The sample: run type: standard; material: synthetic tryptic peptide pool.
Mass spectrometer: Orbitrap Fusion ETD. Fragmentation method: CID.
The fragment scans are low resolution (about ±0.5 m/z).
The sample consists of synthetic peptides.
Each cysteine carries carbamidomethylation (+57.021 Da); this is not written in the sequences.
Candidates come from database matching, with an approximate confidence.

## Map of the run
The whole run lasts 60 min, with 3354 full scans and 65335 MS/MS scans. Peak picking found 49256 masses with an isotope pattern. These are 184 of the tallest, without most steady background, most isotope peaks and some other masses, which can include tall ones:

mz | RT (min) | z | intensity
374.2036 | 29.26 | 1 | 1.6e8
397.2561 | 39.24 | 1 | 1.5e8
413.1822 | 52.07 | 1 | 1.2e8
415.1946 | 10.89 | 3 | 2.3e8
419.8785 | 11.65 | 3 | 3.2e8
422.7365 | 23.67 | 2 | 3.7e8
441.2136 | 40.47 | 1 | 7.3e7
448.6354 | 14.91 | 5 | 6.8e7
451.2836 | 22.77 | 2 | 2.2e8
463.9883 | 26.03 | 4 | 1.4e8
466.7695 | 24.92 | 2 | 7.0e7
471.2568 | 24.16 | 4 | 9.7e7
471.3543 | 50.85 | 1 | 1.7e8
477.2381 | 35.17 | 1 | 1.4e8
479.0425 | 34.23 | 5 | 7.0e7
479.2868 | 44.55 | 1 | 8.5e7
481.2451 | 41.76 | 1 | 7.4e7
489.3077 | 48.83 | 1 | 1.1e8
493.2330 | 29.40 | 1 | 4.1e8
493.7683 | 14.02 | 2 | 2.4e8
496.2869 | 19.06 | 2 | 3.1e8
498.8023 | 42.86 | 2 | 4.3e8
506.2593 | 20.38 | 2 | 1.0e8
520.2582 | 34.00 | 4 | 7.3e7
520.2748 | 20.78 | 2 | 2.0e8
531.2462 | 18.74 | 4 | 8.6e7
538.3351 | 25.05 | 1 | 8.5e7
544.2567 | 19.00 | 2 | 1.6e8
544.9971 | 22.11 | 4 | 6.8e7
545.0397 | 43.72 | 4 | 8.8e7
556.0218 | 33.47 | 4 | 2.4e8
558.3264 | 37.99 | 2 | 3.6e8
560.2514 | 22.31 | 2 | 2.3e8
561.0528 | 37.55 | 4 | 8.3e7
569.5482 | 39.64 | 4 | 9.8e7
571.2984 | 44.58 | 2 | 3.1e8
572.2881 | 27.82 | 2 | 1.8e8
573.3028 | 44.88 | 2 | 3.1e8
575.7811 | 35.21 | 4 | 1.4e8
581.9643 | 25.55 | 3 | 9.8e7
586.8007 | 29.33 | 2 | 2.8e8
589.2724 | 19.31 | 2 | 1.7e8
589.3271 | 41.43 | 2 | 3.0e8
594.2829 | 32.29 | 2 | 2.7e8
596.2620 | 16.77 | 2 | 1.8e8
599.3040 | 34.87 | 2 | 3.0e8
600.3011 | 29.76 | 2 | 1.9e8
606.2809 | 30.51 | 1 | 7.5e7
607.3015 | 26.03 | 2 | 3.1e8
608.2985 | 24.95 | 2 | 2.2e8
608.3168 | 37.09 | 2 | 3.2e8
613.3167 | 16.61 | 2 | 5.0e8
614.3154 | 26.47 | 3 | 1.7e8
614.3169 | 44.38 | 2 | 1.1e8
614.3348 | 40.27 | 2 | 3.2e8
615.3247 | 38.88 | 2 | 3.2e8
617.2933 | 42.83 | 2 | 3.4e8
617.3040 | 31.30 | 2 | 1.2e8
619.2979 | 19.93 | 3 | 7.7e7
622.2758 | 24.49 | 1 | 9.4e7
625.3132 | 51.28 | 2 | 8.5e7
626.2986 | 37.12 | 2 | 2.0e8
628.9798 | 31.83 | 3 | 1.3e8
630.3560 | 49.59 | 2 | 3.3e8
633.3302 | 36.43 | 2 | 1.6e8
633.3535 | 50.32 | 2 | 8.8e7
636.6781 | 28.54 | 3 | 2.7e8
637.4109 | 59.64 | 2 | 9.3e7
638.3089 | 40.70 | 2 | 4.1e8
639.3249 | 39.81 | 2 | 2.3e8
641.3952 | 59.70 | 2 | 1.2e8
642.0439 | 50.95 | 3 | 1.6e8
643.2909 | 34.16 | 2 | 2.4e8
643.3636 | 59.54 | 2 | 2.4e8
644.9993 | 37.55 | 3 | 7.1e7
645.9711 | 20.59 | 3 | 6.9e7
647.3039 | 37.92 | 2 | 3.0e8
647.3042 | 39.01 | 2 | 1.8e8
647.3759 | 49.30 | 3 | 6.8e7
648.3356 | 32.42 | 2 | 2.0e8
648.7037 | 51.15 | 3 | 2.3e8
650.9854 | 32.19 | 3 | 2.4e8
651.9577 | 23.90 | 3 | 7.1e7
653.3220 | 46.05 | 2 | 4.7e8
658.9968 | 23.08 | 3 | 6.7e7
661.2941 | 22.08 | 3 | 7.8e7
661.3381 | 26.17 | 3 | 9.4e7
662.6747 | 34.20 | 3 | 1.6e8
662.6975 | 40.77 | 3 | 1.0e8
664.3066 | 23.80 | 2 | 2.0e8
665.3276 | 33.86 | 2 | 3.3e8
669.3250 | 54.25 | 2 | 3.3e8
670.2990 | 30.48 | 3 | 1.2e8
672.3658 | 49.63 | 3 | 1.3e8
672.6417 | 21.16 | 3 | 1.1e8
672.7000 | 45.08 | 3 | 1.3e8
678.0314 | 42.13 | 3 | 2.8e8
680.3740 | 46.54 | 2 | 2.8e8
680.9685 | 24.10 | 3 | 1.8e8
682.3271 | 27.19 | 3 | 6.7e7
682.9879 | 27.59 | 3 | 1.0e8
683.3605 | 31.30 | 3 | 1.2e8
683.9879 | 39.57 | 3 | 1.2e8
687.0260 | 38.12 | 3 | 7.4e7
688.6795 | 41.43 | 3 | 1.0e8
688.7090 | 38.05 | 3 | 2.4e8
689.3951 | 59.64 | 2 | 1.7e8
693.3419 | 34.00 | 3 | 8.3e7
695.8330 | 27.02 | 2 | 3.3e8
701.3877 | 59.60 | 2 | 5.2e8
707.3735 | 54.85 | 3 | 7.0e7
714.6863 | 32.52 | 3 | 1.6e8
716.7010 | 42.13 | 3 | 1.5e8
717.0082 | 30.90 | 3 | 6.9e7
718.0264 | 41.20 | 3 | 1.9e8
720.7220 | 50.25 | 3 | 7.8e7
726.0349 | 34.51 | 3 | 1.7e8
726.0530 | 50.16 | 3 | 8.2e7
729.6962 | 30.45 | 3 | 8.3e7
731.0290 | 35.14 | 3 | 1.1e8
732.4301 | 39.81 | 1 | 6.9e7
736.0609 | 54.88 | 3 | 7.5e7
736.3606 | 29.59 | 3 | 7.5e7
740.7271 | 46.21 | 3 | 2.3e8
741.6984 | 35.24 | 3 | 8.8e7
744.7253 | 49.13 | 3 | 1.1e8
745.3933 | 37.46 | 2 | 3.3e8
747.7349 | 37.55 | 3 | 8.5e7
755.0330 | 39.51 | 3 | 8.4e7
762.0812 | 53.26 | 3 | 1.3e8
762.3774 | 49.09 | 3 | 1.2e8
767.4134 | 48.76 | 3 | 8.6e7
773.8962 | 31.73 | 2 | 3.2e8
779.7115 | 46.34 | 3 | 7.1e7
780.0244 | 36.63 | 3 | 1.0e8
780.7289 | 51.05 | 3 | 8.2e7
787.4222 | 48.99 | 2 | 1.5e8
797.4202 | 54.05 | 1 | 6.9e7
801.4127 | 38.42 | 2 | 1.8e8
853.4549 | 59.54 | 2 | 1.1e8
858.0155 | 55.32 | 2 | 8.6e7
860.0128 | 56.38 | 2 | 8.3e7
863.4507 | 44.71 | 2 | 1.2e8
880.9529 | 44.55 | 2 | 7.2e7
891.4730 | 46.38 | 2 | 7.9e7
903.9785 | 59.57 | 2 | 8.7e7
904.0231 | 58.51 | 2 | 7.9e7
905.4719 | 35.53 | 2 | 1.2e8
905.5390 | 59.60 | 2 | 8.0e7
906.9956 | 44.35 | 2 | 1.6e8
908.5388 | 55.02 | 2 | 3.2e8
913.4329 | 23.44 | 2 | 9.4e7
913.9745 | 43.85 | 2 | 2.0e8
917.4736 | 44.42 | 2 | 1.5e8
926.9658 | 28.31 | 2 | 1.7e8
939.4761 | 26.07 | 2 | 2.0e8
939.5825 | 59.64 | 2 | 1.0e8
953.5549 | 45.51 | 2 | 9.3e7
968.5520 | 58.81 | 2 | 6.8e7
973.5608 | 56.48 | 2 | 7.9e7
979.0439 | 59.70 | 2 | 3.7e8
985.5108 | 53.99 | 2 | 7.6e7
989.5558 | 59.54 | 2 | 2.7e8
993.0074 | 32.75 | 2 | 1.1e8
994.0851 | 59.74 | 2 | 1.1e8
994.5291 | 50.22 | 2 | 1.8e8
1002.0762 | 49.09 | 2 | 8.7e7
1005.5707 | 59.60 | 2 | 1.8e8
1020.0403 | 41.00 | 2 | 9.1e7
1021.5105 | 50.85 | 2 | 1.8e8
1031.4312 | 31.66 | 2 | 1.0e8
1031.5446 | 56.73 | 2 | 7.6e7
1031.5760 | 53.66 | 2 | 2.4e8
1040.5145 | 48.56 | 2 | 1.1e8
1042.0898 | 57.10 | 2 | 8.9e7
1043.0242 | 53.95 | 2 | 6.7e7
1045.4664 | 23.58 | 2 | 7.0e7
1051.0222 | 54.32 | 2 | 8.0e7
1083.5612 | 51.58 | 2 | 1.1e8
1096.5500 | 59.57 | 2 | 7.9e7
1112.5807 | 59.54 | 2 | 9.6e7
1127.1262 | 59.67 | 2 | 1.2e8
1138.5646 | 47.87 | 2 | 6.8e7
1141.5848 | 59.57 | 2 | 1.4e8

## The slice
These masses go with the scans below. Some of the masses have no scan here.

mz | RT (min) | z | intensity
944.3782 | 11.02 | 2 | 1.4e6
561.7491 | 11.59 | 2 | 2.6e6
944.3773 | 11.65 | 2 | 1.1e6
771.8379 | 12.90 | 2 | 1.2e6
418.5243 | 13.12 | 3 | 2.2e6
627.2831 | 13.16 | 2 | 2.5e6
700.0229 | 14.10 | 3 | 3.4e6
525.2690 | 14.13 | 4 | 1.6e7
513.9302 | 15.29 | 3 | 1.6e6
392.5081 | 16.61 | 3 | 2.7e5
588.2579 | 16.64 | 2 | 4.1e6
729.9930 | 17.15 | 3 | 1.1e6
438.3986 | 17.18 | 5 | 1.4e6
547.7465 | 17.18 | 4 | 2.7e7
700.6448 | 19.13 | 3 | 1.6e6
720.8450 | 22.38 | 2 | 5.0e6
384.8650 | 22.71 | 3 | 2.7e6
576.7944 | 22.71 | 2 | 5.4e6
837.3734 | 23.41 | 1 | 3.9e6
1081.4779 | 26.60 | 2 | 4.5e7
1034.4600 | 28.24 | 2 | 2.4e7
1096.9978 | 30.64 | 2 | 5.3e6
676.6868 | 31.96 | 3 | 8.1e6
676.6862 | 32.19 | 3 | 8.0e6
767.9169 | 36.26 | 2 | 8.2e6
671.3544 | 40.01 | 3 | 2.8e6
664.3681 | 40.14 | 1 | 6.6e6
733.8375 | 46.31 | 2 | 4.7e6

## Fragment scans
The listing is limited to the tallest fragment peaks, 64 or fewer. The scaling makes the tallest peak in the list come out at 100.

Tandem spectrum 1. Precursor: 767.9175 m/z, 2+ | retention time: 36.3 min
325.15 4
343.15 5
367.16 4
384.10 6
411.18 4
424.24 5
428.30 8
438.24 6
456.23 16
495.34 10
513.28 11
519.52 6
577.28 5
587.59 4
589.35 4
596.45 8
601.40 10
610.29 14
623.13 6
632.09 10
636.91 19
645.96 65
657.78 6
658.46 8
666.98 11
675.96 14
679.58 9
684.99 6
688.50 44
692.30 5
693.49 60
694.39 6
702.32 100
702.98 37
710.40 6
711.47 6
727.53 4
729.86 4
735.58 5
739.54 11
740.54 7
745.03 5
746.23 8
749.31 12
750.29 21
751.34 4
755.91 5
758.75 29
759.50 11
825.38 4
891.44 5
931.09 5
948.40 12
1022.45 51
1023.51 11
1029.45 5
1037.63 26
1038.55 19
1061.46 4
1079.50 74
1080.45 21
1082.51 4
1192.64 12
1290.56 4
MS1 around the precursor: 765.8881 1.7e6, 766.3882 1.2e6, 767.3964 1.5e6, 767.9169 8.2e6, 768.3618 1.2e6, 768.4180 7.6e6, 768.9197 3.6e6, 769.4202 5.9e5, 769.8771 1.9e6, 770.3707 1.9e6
Fragment assignments:
- 710.40: y6
- 1022.45: y9 +PSQ
- 1079.50: y10 +G
- 1192.64: y11 +L
- 675.96: y13++ +SA
- 711.47: y14++ +A
- 343.15: b4
- 456.23: b5 +L
- 513.28: b6 +G
- 610.29: b7 +P
- 825.38: b9 +SQ
- 1082.51: b11 +EQ
- 1290.56: b13 +HA
- 645.96: b13++
- 692.30: y6-H2O
- 1061.46: y10-H2O
- 666.98: y13-H2O++
- 325.15: b4-H2O
- 438.24: b5-H2O
- 495.34: b6-H2O
- 428.30: a5
- 702.32: b14++ or y14-H2O++
- 758.75: precursor-H2O++
- 1023.51: y9 M+1
- 1080.45: y10 M+1
Proposed peptide: LASALGPSQEQHAIL (prob. 99%)

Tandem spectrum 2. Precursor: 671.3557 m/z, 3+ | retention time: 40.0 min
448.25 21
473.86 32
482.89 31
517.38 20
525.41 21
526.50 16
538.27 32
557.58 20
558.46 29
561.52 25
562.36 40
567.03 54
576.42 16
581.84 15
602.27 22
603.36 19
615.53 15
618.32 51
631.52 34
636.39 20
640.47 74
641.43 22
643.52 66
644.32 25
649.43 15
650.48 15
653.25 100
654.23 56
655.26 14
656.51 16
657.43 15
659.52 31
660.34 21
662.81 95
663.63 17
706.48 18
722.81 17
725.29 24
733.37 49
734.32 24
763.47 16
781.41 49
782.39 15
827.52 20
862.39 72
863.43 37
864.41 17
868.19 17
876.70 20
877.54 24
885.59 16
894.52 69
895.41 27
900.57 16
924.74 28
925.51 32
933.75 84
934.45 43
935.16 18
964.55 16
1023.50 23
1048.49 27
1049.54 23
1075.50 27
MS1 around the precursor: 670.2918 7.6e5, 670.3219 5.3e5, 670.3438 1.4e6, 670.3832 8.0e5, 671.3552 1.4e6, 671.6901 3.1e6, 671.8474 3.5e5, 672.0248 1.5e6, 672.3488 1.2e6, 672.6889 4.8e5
Fragment assignments:
- 602.27: y5
- 733.37: y6 +M
- 862.39: y7 +E
- 1048.49: y9 +SV
- 934.45: y16++
- 964.55: b9
- 482.89: b9++
- 640.47: b12++ +SVE
- 763.47: b14++ +MD
- 827.52: b15++ +Q
- 933.75: b17++ +VL
- 734.32: y6 M+1
- 863.43: y7 M+1
- 1049.54: y9 M+1
Proposed peptide: GSLQVHQTLSVEMDQVLK (prob. 99%)

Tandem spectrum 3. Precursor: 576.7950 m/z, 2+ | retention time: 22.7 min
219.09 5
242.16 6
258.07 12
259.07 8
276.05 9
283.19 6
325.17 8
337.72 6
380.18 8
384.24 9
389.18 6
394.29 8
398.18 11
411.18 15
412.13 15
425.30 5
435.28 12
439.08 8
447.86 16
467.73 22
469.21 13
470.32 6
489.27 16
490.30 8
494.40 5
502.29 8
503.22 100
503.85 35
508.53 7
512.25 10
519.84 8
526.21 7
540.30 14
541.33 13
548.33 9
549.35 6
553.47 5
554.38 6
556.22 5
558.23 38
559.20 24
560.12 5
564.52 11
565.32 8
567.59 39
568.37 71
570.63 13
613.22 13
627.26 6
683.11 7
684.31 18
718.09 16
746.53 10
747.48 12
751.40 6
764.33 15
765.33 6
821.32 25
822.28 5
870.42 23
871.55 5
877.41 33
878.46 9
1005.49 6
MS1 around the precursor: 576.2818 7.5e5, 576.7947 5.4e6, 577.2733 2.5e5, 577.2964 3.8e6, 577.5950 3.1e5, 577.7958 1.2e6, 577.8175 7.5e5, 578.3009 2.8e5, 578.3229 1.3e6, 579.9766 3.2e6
Fragment assignments:
- 276.05: y2 +QE
- 389.18: y3 +L
- 526.21: y4 +H
- 613.22: y5 +S
- 684.31: y6 +A
- 821.32: y7 +H
- 411.18: y7++
- 467.73: y8++ +I
- 219.09: b2 +AF
- 469.21: b4 +IH
- 540.30: b5 +A
- 627.26: b6 +S
- 764.33: b7 +H
- 877.41: b8 +L
- 1005.49: b9 +Q
- 503.22: b9++
- 258.07: y2-H2O
- 512.25: a5
- 567.59: precursor-H2O++
- 765.33: b7 M+1
- 822.28: y7 M+1
- 878.46: b8 M+1
Proposed peptide: AFIHASHLQE (prob. 99%)

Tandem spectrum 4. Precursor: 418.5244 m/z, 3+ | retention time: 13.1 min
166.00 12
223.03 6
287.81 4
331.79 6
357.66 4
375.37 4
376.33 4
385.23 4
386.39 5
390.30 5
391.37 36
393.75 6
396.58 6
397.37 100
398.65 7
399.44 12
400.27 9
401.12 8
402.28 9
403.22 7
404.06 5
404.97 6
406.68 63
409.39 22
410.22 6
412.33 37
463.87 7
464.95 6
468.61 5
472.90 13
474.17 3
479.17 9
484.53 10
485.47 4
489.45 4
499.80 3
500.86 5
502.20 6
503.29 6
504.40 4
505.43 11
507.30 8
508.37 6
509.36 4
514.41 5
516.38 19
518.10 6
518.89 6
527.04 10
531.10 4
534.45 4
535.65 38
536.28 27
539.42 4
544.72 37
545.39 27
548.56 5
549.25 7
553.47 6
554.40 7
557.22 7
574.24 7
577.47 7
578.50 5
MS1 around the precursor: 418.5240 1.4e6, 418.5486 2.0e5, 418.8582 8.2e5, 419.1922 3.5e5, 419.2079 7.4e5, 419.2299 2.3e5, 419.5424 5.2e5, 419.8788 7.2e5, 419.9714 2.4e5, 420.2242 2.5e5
Fragment assignments:
- 166.00: y1 +M[Oxidation]
- 223.03: y2 +G
- 527.04: y10++
- 574.24: b5
- 472.90: b9++
- 516.38: b10++ +S
- 544.72: b11++ +G
- 507.30: b10-H2O++
Proposed peptide: SLHHVPDSASGM[Oxidation] (prob. 98%)

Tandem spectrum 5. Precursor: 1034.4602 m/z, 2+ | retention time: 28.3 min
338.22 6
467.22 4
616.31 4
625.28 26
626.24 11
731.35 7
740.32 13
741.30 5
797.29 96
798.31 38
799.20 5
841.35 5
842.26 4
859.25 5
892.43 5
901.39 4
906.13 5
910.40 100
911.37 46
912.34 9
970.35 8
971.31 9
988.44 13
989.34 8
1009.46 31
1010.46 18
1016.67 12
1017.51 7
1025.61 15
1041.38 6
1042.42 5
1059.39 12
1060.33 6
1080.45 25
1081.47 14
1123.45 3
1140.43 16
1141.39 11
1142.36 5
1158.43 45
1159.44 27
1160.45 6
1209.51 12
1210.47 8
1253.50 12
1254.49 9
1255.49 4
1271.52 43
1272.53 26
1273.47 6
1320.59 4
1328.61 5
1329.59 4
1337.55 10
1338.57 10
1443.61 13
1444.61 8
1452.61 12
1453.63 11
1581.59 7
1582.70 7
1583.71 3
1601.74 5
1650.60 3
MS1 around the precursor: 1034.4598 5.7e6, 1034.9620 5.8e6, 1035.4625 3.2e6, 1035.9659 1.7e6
Fragment assignments:
- 338.22: y2 +YR
- 467.22: y3 +E
- 625.28: y5 +GT
- 740.32: y6 +D
- 797.29: y7 +G
- 910.40: y8 +L
- 1009.46: y9 +V
- 1080.45: y10 +A
- 1209.51: y11 +E
- 1337.55: y12 +Q
- 1452.61: y13 +D
- 1581.59: y14 +E
- 616.31: b6
- 731.35: b7 +D
- 859.25: b8 +Q
- 988.44: b9 +E
- 1059.39: b10 +A
- 1158.43: b11 +V
- 1271.52: b12 +L
- 1328.61: b13 +G
- 1443.61: b14 +D
- 1601.74: b16 +GT
- 892.43: y8-H2O
- 1320.59: y12-NH3
- 841.35: b8-H2O
- 971.31: b9-NH3
- 1041.38: b10-H2O
- 1140.43: b11-H2O
- 1253.50: b12-H2O
- 1025.61: precursor-H2O++
- 626.24: y5 M+1
- 741.30: y6 M+1
- 798.31: y7 M+1
- 911.37: y8 M+1
- 989.34: b9 M+1
- 1010.46: y9 M+1
- 1060.33: b10 M+1
- 1081.47: y10 M+1
- 1159.44: b11 M+1
- 1210.47: y11 M+1
- 1272.53: b12 M+1
- 1329.59: b13 M+1
- 1338.57: y12 M+1
- 1444.61: b14 M+1
- 1453.63: y13 M+1
- 1582.70: y14 M+1
Proposed peptide: AGETQEDQEAVLGDGTEYR (prob. 99%)

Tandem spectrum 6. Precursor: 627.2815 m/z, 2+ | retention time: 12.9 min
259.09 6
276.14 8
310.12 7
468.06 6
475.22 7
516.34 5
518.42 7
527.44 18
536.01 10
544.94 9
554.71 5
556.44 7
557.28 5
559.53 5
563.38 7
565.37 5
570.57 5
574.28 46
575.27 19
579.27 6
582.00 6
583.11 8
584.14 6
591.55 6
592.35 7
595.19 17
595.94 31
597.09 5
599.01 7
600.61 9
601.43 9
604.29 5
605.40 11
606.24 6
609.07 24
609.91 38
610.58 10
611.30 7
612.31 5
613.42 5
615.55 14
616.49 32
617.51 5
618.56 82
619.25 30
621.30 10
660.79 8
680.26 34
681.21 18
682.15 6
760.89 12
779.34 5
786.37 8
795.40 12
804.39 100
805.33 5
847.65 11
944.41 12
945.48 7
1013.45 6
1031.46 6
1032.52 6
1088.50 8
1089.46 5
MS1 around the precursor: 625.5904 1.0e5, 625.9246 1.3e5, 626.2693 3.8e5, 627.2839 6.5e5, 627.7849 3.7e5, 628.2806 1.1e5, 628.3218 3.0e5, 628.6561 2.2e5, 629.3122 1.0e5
The same neutral mass as scan 4, in a different charge state and at about the same time. Recurring here: scan 4's b5, b11++ and y10++.
Fragment assignments:
- 468.06: y5
- 583.11: y6 +D
- 680.26: y7 +P
- 779.34: y8 +V
- 527.44: y10++ +HH
- 475.22: b4
- 574.28: b5 +V
- 786.37: b7 +PD
- 944.41: b9 +SA
- 1031.46: b10 +S
- 1088.50: b11 +G
- 544.94: b11++
- 556.44: b5-H2O
- 1013.45: b10-H2O
- 618.56: precursor-H2O++
- 619.25: precursor-NH3++
- 575.27: b5 M+1
- 681.21: y7 M+1
- 945.48: b9 M+1
- 1089.46: b11 M+1
Proposed peptide: SLHHVPDSASGM[Oxidation] (prob. 99%)

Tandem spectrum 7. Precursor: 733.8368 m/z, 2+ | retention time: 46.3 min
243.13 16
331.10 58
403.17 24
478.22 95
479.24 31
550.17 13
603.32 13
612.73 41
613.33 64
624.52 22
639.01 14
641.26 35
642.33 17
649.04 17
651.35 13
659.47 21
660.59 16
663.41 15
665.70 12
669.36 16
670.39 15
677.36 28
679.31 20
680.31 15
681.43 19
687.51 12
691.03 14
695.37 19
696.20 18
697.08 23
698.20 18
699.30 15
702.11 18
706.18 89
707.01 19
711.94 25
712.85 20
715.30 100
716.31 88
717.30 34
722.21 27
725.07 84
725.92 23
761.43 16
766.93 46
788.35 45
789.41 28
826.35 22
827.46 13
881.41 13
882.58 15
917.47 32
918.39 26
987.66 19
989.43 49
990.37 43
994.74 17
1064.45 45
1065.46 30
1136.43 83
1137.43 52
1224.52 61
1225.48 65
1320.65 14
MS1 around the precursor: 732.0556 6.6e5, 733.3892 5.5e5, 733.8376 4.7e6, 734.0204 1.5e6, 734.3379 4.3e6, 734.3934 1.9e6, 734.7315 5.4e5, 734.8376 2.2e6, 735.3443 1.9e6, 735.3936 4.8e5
Fragment assignments:
- 331.10: y3 +PSK
- 478.22: y4 +F
- 641.26: y5 +Y
- 788.35: y6 +F
- 917.47: y7 +E
- 1064.45: y8 +F
- 1224.52: y9 +C
- 612.73: y9++
- 677.36: y10++ +E
- 243.13: b2 +LE
- 403.17: b3 +C
- 550.17: b4 +F
- 679.31: b5 +E
- 826.35: b6 +F
- 989.43: b7 +Y
- 1136.43: b8 +F
- 1320.65: b10 +PS
- 725.07: precursor-H2O++
- 479.24: y4 M+1
- 642.33: y5 M+1
- 789.41: y6 M+1
- 827.46: b6 M+1
- 1065.46: y8 M+1
- 1137.43: b8 M+1
Proposed peptide: LECFEFYFPSK (prob. 99%)

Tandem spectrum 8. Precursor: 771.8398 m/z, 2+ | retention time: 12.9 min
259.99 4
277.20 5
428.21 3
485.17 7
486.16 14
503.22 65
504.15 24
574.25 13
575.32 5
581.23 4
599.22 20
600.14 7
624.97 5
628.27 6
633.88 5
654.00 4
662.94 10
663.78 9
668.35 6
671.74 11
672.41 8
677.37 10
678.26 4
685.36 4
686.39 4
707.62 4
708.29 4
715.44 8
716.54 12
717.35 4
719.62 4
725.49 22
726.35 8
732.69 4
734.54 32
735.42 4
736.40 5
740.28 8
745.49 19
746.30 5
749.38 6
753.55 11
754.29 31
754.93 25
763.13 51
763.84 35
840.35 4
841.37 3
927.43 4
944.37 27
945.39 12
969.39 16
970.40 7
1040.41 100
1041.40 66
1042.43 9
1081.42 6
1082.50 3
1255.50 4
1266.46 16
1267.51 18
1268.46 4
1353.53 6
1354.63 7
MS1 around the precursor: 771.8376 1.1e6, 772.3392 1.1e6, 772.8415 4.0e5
Fragment assignments:
- 277.20: y3 +SNG
- 503.22: y5 +PE
- 574.25: y6 +A
- 944.37: y10
- 1081.42: y11 +H
- 1255.50: y13 +SS
- 628.27: y13++
- 671.74: y14++ +S
- 715.44: y15++ +S
- 599.22: b6
- 840.35: b9 +PGS
- 969.39: b10 +E
- 1040.41: b11 +A
- 1266.46: b13 +PE
- 1353.53: b14 +S
- 677.37: b14++
- 734.54: b15++ +N
- 486.16: y5-NH3
- 927.43: y10-NH3
- 662.94: y14-H2O++
- 581.23: b6-H2O
- 668.35: a7
- 763.13: precursor-H2O++
- 504.15: y5 M+1
- 575.32: y6 M+1
- 600.14: b6 M+1
- 945.39: y10 M+1
- 970.40: b10 M+1
- 1041.40: b11 M+1
- 1082.50: y11 M+1
- 1354.63: b14 M+1
Proposed peptide: LSSSSHPGSEAPESNG (prob. 99%)

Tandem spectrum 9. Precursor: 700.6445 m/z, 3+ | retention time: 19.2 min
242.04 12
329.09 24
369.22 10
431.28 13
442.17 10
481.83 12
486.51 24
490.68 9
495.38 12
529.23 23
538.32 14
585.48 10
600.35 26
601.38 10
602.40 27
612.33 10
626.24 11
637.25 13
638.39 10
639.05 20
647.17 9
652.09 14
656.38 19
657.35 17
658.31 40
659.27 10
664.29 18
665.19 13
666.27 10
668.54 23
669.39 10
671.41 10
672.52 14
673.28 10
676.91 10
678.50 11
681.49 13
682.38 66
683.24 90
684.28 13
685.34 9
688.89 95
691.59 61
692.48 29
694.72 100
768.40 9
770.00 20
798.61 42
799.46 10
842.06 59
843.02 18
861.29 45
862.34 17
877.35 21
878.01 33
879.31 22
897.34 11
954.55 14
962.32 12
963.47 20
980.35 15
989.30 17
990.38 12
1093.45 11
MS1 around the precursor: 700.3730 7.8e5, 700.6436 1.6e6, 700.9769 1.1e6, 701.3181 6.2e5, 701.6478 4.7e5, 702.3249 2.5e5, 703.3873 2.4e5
Fragment assignments:
- 369.22: y3 +GHR
- 529.23: y4 +C
- 600.35: y5 +A
- 861.29: y7 +CT
- 989.30: y8 +Q
- 495.38: y8++
- 602.40: y10++ +TL
- 652.09: y11++ +V
- 770.00: y13++ +HV
- 798.61: y14++ +G
- 842.06: y15++ +S
- 877.35: y16++ +A
- 897.34: b9
- 963.47: b18++
- 329.09: b3-H2O
- 691.59: b13-H2O++
- 694.72: precursor-H2O+++
- 601.38: y5 M+1
- 862.34: y7 M+1
- 990.38: y8 M+1
Proposed peptide: EGCASGHVVTLQCTACGHR (prob. 99%)

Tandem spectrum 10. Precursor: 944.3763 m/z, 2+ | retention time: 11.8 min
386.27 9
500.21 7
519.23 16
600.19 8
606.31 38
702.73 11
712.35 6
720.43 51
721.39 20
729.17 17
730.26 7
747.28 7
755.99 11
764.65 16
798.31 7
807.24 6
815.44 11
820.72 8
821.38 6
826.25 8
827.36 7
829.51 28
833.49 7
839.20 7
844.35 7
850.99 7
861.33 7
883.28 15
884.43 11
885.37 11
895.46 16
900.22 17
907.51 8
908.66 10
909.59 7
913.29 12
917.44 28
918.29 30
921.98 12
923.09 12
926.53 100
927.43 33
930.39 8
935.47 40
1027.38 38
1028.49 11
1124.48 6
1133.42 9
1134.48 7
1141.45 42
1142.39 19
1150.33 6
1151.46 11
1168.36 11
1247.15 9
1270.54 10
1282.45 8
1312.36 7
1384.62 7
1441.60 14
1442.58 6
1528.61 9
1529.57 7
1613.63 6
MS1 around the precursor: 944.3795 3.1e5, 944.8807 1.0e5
Fragment assignments:
- 519.23: y4
- 606.31: y5 +S
- 720.43: y6 +N
- 883.28: y7 +Y
- 1027.38: y9 +SG
- 1141.45: y10 +N
- 1270.54: y11 +E
- 1384.62: y12 +N
- 1441.60: y13 +G
- 1528.61: y14 +S
- 829.51: y15++ +E
- 747.28: b7
- 861.33: b8 +N
- 1168.36: b11 +SGY
- 1282.45: b12 +N
- 1613.63: b15 +SDE
- 386.27: y3-H2O
- 1124.48: y10-NH3
- 712.35: y13-H2O++
- 755.99: y14-H2O++
- 600.19: b6-H2O
- 729.17: b7-H2O
- 844.35: b8-NH3
- 930.39: b9-H2O
- 1150.33: b11-H2O
- 1151.46: b11-NH3
- 935.47: precursor-H2O++
- 1028.49: y9 M+1
- 1142.39: y10 M+1
- 1442.58: y13 M+1
- 1529.57: y14 M+1
Proposed peptide: ETESGNENSGYNSDEQK (prob. 99%)

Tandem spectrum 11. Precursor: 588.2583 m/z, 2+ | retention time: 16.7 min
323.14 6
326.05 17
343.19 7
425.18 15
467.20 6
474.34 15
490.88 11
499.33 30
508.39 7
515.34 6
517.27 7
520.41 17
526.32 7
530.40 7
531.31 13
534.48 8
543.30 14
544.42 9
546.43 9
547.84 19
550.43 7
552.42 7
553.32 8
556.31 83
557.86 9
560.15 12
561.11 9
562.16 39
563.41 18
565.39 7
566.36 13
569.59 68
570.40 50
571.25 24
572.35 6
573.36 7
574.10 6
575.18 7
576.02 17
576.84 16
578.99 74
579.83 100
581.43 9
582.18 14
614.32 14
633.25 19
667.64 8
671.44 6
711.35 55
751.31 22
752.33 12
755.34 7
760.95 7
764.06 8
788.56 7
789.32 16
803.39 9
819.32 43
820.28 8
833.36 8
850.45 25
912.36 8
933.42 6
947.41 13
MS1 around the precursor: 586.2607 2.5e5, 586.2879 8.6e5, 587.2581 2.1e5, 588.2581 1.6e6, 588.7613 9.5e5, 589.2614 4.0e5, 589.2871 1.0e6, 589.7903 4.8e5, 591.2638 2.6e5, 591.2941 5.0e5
Fragment assignments:
- 326.05: y2 +M[Oxidation]C
- 425.18: y3 +V
- 562.16: y4 +H
- 633.25: y5 +A
- 819.32: y6 +W
- 947.41: y7 +K
- 474.34: y7++
- 531.31: y8++ +N
- 543.30: b4
- 614.32: b5 +A
- 751.31: b6 +H
- 850.45: b7 +V
- 526.32: b4-NH3
- 833.36: b7-NH3
- 515.34: a4
- 578.99: precursor-H2O++
- 752.33: b6 M+1
- 820.28: y6 M+1
Proposed peptide: NNKWAHVM[Oxidation]C (prob. 99%)

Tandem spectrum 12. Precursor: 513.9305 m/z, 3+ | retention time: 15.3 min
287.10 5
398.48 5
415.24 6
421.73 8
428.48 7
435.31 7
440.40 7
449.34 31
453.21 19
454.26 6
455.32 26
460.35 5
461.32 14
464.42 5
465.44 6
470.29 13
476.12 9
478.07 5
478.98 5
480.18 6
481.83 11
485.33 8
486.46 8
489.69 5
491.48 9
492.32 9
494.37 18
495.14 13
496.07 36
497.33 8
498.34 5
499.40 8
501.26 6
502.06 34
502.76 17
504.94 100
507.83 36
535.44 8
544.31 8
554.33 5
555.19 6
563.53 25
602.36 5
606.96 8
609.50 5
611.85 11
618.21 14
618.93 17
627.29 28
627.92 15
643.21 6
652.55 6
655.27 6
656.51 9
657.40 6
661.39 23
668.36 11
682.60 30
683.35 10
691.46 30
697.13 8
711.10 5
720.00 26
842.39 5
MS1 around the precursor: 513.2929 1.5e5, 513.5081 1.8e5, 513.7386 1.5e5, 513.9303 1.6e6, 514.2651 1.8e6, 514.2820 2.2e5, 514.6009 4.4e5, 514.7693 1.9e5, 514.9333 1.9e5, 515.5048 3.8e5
Fragment assignments:
- 453.21: y4
- 668.36: y6 +SQ
- 449.34: y8++ +TK
- 563.53: y10++ +VE
- 627.29: y11++ +Q
- 691.46: y12++ +Q
- 720.00: y13++ +G
- 287.10: b3 +TGQ
- 415.24: b4 +Q
- 643.21: b6 +VE
- 544.31: b10++
- 661.39: b12++ +PH
- 504.94: y9-H2O++
- 497.33: b5-NH3
- 507.83: precursor-H2O+++
- 454.26: y4 M+1
Proposed peptide: TGQQVETKSQPHSL (prob. 99%)

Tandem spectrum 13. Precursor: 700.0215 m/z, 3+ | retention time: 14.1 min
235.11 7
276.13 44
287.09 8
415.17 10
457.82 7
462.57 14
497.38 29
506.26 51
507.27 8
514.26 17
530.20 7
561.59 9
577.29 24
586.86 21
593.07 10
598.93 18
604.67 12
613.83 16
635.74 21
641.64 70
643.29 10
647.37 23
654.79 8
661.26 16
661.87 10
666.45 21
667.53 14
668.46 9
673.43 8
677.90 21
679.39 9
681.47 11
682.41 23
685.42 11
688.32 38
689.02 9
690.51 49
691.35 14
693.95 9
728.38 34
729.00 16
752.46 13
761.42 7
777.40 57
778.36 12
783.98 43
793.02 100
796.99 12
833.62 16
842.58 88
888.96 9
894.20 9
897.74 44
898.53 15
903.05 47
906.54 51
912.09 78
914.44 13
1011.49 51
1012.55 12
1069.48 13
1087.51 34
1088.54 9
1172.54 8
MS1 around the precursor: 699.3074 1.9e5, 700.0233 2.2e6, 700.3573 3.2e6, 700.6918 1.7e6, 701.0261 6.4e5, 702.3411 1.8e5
Compared with scan 12, this peptide measures about 558.27 Da heavier. Recurring here: scan 12's b3, b4, b6 and b12++. Shifted by that mass, divided by the ion's charge: scan 12's y4 to 1011.49 (y9 here), y8++ to 728.38 (y13++ here), y10++ to 842.58 (y15++ here), y11++ to 906.54 (y16++ here).
Fragment assignments:
- 276.13: y2 +TR
- 506.26: y4 +TE
- 577.29: y5 +A
- 690.51: y6 +L
- 777.40: y7 +S
- 914.44: y8 +H
- 457.82: y8++
- 1011.49: y9 +P
- 613.83: y11++ +SQ
- 677.90: y12++ +K
- 728.38: y13++ +T
- 793.02: y14++ +E
- 842.58: y15++ +V
- 906.54: y16++ +Q
- 647.37: y17+++ +Q
- 666.45: y18+++ +G
- 287.09: b3 +TGQ
- 415.17: b4 +Q
- 514.26: b5 +V
- 643.29: b6 +E
- 1087.51: b10
- 593.07: b11++ +P
- 661.26: b12++ +H
- 761.42: b14++ +SL
- 796.99: b15++ +A
- 912.09: b17++ +TE
- 673.43: y6-NH3
- 1069.48: b10-H2O
- 752.46: b14-H2O++
- 903.05: b17-H2O++
- 507.27: y4 M+1
- 691.35: y6 M+1
- 778.36: y7 M+1
- 1012.55: y9 M+1
- 1088.54: b10 M+1
Proposed peptide: TGQQVETKSQPHSLATETR (prob. 99%)

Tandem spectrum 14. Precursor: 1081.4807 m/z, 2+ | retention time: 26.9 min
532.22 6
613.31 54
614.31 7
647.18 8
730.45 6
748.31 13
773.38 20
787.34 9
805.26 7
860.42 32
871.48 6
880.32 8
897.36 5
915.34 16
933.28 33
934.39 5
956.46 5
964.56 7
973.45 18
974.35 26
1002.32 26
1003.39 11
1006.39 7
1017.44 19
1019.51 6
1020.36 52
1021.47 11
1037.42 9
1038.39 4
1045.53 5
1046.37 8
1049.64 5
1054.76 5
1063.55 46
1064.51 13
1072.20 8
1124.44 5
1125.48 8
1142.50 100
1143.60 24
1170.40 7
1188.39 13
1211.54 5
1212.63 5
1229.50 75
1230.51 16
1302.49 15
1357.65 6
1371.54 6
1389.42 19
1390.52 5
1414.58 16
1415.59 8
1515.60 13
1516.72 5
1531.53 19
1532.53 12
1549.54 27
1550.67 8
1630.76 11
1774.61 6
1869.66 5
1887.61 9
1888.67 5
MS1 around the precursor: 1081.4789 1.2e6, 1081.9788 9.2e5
Fragment assignments:
- 613.31: y5
- 773.38: y6 +C
- 860.42: y7 +S
- 974.35: y8 +N
- 1045.53: y9 +A
- 1142.50: y10 +P
- 1229.50: y11 +S
- 1357.65: y12 +Q
- 1414.58: y13 +G
- 1515.60: y14 +T
- 1630.76: y15 +D
- 880.32: y16++ +E
- 973.45: y17++ +W
- 532.22: b4
- 647.18: b5 +D
- 748.31: b6 +T
- 805.26: b7 +G
- 933.28: b8 +Q
- 1020.36: b9 +S
- 1188.39: b11 +PA
- 1302.49: b12 +N
- 1389.42: b13 +S
- 1549.54: b14 +C
- 1774.61: b16 +PQ
- 1887.61: b17 +I
- 956.46: y8-H2O
- 1124.44: y10-H2O
- 1125.48: y10-NH3
- 1211.54: y11-H2O
- 1212.63: y11-NH3
- 871.48: y16-H2O++
- 964.56: y17-H2O++
- 787.34: b7-H2O
- 915.34: b8-H2O
- 1002.32: b9-H2O
- 1170.40: b11-H2O
- 1371.54: b13-H2O
- 1531.53: b14-H2O
- 1869.66: b17-H2O
- 614.31: y5 M+1
- 934.39: b8 M+1
- 1003.39: b9-H2O M+1
- 1021.47: b9 M+1
- 1143.60: y10 M+1
- 1230.51: y11 M+1
- 1390.52: b13 M+1
- 1415.59: y13 M+1
- 1516.72: y14 M+1
- 1550.67: b14 M+1
- 1888.67: b17 M+1
Proposed peptide: DTWEDTGQSPANSCPQIQK (prob. 99%)

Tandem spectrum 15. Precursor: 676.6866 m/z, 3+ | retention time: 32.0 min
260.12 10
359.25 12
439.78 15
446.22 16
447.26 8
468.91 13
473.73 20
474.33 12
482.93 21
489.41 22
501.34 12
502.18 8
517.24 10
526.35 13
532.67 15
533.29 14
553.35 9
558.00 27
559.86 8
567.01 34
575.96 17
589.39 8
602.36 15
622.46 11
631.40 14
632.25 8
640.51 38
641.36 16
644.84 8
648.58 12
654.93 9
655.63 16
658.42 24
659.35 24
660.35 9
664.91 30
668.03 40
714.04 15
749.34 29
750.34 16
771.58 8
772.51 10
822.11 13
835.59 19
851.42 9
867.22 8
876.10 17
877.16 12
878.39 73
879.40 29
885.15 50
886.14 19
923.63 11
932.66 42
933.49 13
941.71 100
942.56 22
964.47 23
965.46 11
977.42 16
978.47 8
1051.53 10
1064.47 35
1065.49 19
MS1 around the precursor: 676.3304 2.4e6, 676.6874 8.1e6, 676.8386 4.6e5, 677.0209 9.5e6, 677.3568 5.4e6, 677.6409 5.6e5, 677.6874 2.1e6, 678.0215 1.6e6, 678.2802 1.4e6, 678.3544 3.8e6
Against scan 2, the neutral mass is about 15.99 Da heavier. Shared peaks include scan 2's b9, b9++, b12++ and y5. Shifted by that mass, divided by the ion's charge: scan 2's b14++ to 771.58, b15++ to 835.59, b17++ to 941.71, y6 to 749.34, y7 to 878.39.
Fragment assignments:
- 260.12: y2 +LK
- 359.25: y3 +V
- 602.36: y5 +DQ
- 749.34: y6 +M[Oxidation]
- 878.39: y7 +E
- 439.78: y7++
- 977.42: y8 +V
- 489.41: y8++
- 1064.47: y9 +S
- 532.67: y9++
- 589.39: y10++ +L
- 772.51: y13++ +HQT
- 822.11: y14++ +V
- 622.46: b6
- 851.42: b8 +QT
- 964.47: b9 +L
- 482.93: b9++
- 1051.53: b10 +S
- 526.35: b10++
- 575.96: b11++ +V
- 640.51: b12++ +E
- 714.04: b13++ +M[Oxidation]
- 771.58: b14++ +D
- 835.59: b15++ +Q
- 885.15: b16++ +V
- 941.71: b17++ +L
- 567.01: b11-H2O++
- 932.66: b17-H2O++
- 879.40: y7 M+1
- 965.46: b9 M+1
- 978.47: y8 M+1
- 1065.49: y9 M+1
Proposed peptide: GSLQVHQTLSVEM[Oxidation]DQVLK (prob. 99%)

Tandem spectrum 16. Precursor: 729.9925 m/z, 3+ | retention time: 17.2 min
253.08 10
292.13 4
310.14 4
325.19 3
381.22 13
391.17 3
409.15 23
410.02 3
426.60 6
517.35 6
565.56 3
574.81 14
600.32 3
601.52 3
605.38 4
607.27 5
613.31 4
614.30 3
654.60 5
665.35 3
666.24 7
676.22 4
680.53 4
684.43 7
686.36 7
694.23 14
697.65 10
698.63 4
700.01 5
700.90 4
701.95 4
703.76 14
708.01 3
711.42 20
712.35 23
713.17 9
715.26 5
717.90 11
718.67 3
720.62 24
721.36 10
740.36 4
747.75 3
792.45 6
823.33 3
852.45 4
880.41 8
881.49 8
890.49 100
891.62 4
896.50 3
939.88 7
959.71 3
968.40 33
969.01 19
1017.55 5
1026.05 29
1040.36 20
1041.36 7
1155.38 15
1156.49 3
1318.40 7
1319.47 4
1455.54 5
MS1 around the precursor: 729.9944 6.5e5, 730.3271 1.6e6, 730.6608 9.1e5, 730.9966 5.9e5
Fragment assignments:
- 607.27: y5
- 694.23: y6 +S
- 823.33: y7 +E
- 880.41: y8 +G
- 1040.36: y9 +C
- 1155.38: y10 +D
- 1318.40: y11 +Y
- 1455.54: y12 +H
- 792.45: y13++ +K
- 890.49: y15++ +PV
- 939.88: y16++ +V
- 968.40: y17++ +G
- 1026.05: y18++ +D
- 253.08: b2 +HD
- 310.14: b3 +G
- 409.15: b4 +V
- 605.38: b6 +PV
- 517.35: b9++ +KHY
- 574.81: b10++ +D
- 747.75: b13++ +CGE
- 676.22: y6-H2O
- 881.49: y15-H2O++
- 292.13: b3-H2O
- 391.17: b4-H2O
- 715.26: b7-H2O
- 852.45: b8-H2O
- 381.22: a4
- 410.02: b4 M+1
- 1041.36: y9 M+1
- 1156.49: y10 M+1
- 1319.47: y11 M+1
Proposed peptide: HDGVPVKHYDCGESGNNFR (prob. 99%)

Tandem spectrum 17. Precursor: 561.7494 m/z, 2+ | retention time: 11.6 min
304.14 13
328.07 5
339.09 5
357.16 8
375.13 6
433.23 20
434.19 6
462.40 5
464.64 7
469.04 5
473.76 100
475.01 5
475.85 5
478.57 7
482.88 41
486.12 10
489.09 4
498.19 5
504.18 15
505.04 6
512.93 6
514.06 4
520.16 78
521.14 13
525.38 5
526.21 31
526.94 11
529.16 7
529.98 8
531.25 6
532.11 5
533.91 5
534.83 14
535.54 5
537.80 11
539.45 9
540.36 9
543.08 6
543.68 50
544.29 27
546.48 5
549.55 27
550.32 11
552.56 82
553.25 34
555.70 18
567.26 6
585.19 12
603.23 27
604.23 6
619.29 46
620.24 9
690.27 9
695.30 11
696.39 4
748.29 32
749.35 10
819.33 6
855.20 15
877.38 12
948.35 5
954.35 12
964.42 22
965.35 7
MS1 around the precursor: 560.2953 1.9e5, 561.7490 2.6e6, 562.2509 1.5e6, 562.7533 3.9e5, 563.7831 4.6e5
Fragment assignments:
- 304.14: y2 +ER
- 433.23: y3 +E
- 520.16: y4 +S
- 619.29: y5 +V
- 748.29: y6 +E
- 877.38: y7 +E
- 964.42: y8 +S
- 482.88: y8++
- 526.21: y9++ +S
- 375.13: b4
- 504.18: b5 +E
- 603.23: b6 +V
- 690.27: b7 +S
- 819.33: b8 +E
- 948.35: b9 +E
- 357.16: b4-H2O
- 486.12: b5-H2O
- 585.19: b6-H2O
- 552.56: precursor-H2O++
- 434.19: y3 M+1
- 505.04: b5 M+1
- 521.14: y4 M+1
- 604.23: b6 M+1
- 620.24: y5 M+1
- 749.35: y6 M+1
- 965.35: y8 M+1
Proposed peptide: ASSEEVSEER (prob. 99%)

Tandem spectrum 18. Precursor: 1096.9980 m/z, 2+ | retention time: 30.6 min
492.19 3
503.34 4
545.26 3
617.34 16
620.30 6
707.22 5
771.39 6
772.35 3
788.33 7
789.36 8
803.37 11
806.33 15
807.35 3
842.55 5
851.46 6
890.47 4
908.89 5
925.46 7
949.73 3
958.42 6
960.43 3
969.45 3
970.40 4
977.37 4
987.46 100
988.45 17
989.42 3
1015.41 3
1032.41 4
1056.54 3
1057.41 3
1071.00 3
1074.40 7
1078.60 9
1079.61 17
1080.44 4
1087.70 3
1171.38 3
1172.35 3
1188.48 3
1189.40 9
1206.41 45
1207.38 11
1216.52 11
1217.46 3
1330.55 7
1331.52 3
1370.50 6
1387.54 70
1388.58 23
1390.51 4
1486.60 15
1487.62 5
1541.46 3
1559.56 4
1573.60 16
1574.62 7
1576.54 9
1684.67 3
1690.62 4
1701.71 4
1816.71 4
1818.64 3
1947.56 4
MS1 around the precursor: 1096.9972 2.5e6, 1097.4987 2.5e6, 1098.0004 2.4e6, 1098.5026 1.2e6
Fragment assignments:
- 503.34: y4
- 617.34: y5 +N
- 803.37: y6 +W
- 890.47: y7 +S
- 987.46: y8 +P
- 1216.52: y10 +ND
- 1330.55: y11 +N
- 1387.54: y12 +G
- 1486.60: y13 +V
- 1573.60: y14 +S
- 1701.71: y15 +Q
- 851.46: y15++
- 1816.71: y16 +D
- 908.89: y16++
- 958.42: y17++ +V
- 1015.41: y18++ +N
- 492.19: b4
- 620.30: b5 +Q
- 707.22: b6 +S
- 806.33: b7 +V
- 977.37: b9 +GN
- 1206.41: b11 +ND
- 1390.51: b13 +PS
- 1576.54: b14 +W
- 1690.62: b15 +N
- 1818.64: b16 +Q
- 969.45: y8-H2O
- 970.40: y8-NH3
- 1370.50: y12-NH3
- 1684.67: y15-NH3
- 788.33: b7-H2O
- 789.36: b7-NH3
- 960.43: b9-NH3
- 1074.40: b10-NH3
- 1188.48: b11-H2O
- 1189.40: b11-NH3
- 1559.56: b14-NH3
- 807.35: b7 M+1
- 988.45: y8 M+1
- 1207.38: b11 M+1
- 1217.46: y10 M+1
- 1331.52: y11 M+1
- 1388.58: y12 M+1
- 1487.62: y13 M+1
- 1574.62: y14 M+1
Proposed peptide: YNVDQSVGNNDPSWNQEVK (prob. 99%)

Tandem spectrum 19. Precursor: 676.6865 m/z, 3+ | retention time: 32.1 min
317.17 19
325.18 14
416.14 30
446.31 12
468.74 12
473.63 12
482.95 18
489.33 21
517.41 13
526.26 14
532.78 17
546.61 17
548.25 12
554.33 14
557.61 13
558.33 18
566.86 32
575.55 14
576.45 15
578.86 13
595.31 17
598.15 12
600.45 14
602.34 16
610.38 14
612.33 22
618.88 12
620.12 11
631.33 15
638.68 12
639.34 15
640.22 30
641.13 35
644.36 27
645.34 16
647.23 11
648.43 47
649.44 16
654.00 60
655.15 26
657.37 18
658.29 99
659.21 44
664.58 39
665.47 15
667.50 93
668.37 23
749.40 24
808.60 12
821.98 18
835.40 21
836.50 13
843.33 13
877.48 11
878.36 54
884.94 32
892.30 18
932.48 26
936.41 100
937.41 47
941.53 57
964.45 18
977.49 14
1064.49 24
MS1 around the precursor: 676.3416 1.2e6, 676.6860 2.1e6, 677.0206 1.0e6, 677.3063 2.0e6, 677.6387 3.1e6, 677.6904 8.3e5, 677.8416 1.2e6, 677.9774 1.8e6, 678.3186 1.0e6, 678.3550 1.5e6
Same precursor as scan 15 and at about the same time. Recurring here: scan 15's y5, y6, y7, y8, y8++, y9, y9++ and y14++.
Fragment assignments:
- 602.34: y5
- 749.40: y6 +M[Oxidation]
- 878.36: y7 +E
- 977.49: y8 +V
- 489.33: y8++
- 1064.49: y9 +S
- 532.78: y9++
- 821.98: y14++
- 964.45: b9
- 482.95: b9++
- 526.26: b10++ +S
- 835.40: b15++
- 884.94: b16++ +V
- 941.53: b17++ +L
- 566.86: b11-H2O++
- 640.22: b12++ or y11++
Proposed peptide: GSLQVHQTLSVEM[Oxidation]DQVLK (prob. 99%)

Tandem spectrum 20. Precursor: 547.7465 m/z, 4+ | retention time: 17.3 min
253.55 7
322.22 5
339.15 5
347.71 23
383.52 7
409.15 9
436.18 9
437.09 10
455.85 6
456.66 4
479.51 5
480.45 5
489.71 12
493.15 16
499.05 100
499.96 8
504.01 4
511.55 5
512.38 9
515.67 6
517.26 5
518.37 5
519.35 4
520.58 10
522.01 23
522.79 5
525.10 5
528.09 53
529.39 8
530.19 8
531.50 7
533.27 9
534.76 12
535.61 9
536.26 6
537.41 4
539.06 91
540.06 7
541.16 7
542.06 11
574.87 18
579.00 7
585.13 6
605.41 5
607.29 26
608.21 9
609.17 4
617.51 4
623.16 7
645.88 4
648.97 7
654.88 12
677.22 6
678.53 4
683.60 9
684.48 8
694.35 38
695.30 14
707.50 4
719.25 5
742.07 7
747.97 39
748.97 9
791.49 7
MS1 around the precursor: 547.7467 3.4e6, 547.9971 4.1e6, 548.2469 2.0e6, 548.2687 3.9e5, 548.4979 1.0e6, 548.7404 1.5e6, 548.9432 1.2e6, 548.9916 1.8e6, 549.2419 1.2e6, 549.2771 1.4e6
The same neutral mass as scan 16, in a different charge state and at about the same time. The peaks in common include scan 16's b4, b6, b9++, b10++, b13++, y5 and y6.
Fragment assignments:
- 322.22: y2 +FR
- 436.18: y3 +N
- 607.29: y5 +GN
- 694.35: y6 +S
- 347.71: y6++
- 520.58: y9++ +CGE
- 409.15: b4
- 605.41: b6 +PV
- 517.26: b9++ +KHY
- 574.87: b10++ +D
- 654.88: b11++ +C
- 437.09: b11+++
- 683.60: b12++ +G
- 747.97: b13++ +E
- 499.05: b13+++
- 528.09: b14+++ +S
- 533.27: y4-NH3
- 608.21: y5 M+1
- 695.30: y6 M+1
Proposed peptide: HDGVPVKHYDCGESGNNFR (prob. 99%)

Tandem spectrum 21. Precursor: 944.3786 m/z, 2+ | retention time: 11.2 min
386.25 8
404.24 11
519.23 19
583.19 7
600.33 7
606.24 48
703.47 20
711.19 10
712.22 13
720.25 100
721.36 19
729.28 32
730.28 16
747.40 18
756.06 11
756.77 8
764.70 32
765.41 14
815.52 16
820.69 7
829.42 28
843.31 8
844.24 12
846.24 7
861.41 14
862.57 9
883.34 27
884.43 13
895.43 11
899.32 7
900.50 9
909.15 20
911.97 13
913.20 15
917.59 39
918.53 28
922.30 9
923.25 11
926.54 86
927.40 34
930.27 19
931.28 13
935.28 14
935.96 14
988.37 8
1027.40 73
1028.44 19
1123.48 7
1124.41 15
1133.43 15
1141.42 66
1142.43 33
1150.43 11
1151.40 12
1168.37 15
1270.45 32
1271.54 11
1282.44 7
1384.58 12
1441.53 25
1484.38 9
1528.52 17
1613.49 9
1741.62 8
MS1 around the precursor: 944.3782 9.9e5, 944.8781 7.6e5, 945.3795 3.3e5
The same precursor as scan 10. Shared peaks include scan 10's y7, y9, y10, y11, y12, y13, y14 and y15++.
Fragment assignments:
- 404.24: y3 +EQK
- 519.23: y4 +D
- 606.24: y5 +S
- 720.25: y6 +N
- 883.34: y7 +Y
- 1027.40: y9 +SG
- 1141.42: y10 +N
- 1270.45: y11 +E
- 1384.58: y12 +N
- 1441.53: y13 +G
- 1528.52: y14 +S
- 764.70: y14++
- 829.42: y15++ +E
- 861.41: b8
- 1168.37: b11 +SGY
- 1282.44: b12 +N
- 1484.38: b14 +SD
- 1613.49: b15 +E
- 386.25: y3-H2O
- 922.30: y8-H2O
- 923.25: y8-NH3
- 1123.48: y10-H2O
- 1124.41: y10-NH3
- 712.22: y13-H2O++
- 600.33: b6-H2O
- 729.28: b7-H2O
- 843.31: b8-H2O
- 844.24: b8-NH3
- 930.27: b9-H2O
- 988.37: b10-NH3
- 1150.43: b11-H2O
- 1151.40: b11-NH3
- 935.28: precursor-H2O++
- 862.57: b8 M+1
- 884.43: y7 M+1
- 1028.44: y9 M+1
- 1142.43: y10 M+1
- 1271.54: y11 M+1
Proposed peptide: ETESGNENSGYNSDEQK (prob. 99%)

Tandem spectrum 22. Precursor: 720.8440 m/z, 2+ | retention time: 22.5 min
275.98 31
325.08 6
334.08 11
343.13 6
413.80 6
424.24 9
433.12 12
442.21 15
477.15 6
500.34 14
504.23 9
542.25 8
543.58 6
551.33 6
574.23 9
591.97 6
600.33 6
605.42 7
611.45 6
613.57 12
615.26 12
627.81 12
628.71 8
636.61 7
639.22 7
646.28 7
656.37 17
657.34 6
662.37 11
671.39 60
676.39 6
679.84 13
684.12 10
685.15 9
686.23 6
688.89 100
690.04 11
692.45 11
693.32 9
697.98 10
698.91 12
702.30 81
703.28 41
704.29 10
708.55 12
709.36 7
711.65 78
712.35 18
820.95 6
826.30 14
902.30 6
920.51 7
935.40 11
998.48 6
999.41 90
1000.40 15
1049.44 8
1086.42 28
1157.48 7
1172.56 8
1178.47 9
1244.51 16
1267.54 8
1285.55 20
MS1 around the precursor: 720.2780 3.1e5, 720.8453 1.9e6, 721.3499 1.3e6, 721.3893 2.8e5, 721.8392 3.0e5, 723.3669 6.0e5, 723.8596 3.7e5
Fragment assignments:
- 615.26: y6
- 902.30: y9 +TAD
- 999.41: y10 +P
- 500.34: y10++
- 1086.42: y11 +S
- 1157.48: y12 +A
- 1244.51: y13 +S
- 671.39: y14++ +P
- 442.21: b5
- 826.30: b9
- 1172.56: b13
- 1285.55: b14 +L
- 662.37: y14-H2O++
- 424.24: b5-H2O
- 1267.54: b14-H2O
- 711.65: precursor-H2O++
- 1000.40: y10 M+1
Proposed peptide: VPSASPTADM[Oxidation]AGALH (prob. 99%)

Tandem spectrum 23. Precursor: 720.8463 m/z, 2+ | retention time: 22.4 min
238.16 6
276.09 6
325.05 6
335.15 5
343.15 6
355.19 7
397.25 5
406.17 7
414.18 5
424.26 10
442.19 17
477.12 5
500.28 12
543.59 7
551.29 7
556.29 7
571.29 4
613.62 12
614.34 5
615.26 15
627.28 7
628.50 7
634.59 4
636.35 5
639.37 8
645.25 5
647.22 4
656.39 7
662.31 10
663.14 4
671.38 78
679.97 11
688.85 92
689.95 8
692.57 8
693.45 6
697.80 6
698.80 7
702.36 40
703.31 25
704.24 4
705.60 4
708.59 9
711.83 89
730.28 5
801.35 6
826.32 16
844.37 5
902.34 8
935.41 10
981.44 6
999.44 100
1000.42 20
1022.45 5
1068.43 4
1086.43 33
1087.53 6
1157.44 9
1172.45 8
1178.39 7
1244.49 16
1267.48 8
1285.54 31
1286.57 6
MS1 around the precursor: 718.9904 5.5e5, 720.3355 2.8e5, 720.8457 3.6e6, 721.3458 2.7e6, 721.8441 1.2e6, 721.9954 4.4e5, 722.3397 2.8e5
The same precursor as scan 22 and at about the same time. Shared peaks include scan 22's y6, y9, y10, y10++, y11, y12, y13 and y14++.
Fragment assignments:
- 397.25: y4
- 615.26: y6 +M[Oxidation]A
- 730.28: y7 +D
- 801.35: y8 +A
- 902.34: y9 +T
- 999.44: y10 +P
- 500.28: y10++
- 1086.43: y11 +S
- 1157.44: y12 +A
- 1244.49: y13 +S
- 671.38: y14++ +P
- 355.19: b4
- 442.19: b5 +S
- 826.32: b9
- 1172.45: b13
- 1285.54: b14 +L
- 981.44: y10-H2O
- 1068.43: y11-H2O
- 613.62: y13-H2O++
- 662.31: y14-H2O++
- 424.26: b5-H2O
- 1267.48: b14-H2O
- 414.18: a5
- 711.83: precursor-H2O++
- 1000.42: y10 M+1
- 1087.53: y11 M+1
- 1286.57: b14 M+1
Proposed peptide: VPSASPTADM[Oxidation]AGALH (prob. 99%)

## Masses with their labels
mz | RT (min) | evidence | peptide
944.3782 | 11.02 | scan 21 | ETESGNENSGYNSDEQK
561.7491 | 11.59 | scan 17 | ASSEEVSEER
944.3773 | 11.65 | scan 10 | ETESGNENSGYNSDEQK
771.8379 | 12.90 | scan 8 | LSSSSHPGSEAPESNG
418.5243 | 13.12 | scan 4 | SLHHVPDSASGM[Oxidation]
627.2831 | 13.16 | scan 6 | SLHHVPDSASGM[Oxidation]
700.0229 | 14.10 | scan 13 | TGQQVETKSQPHSLATETR
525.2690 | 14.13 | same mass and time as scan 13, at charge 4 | TGQQVETKSQPHSLATETR
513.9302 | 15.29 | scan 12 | TGQQVETKSQPHSL
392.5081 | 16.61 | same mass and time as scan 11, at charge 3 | NNKWAHVM[Oxidation]C
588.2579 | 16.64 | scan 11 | NNKWAHVM[Oxidation]C
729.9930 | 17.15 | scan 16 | HDGVPVKHYDCGESGNNFR
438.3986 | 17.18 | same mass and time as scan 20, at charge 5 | HDGVPVKHYDCGESGNNFR
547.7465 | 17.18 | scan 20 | HDGVPVKHYDCGESGNNFR
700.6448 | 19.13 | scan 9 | EGCASGHVVTLQCTACGHR
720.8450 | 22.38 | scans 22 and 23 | VPSASPTADM[Oxidation]AGALH
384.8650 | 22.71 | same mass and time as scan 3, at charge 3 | AFIHASHLQE
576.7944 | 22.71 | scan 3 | AFIHASHLQE
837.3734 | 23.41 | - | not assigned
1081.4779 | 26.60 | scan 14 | DTWEDTGQSPANSCPQIQK
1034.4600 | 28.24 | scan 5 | AGETQEDQEAVLGDGTEYR
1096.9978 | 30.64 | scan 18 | YNVDQSVGNNDPSWNQEVK
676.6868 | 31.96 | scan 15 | GSLQVHQTLSVEM[Oxidation]DQVLK
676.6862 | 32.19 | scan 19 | GSLQVHQTLSVEM[Oxidation]DQVLK
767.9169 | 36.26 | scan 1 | LASALGPSQEQHAIL
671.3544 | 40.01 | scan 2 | GSLQVHQTLSVEMDQVLK
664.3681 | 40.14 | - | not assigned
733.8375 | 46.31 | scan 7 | LECFEFYFPSK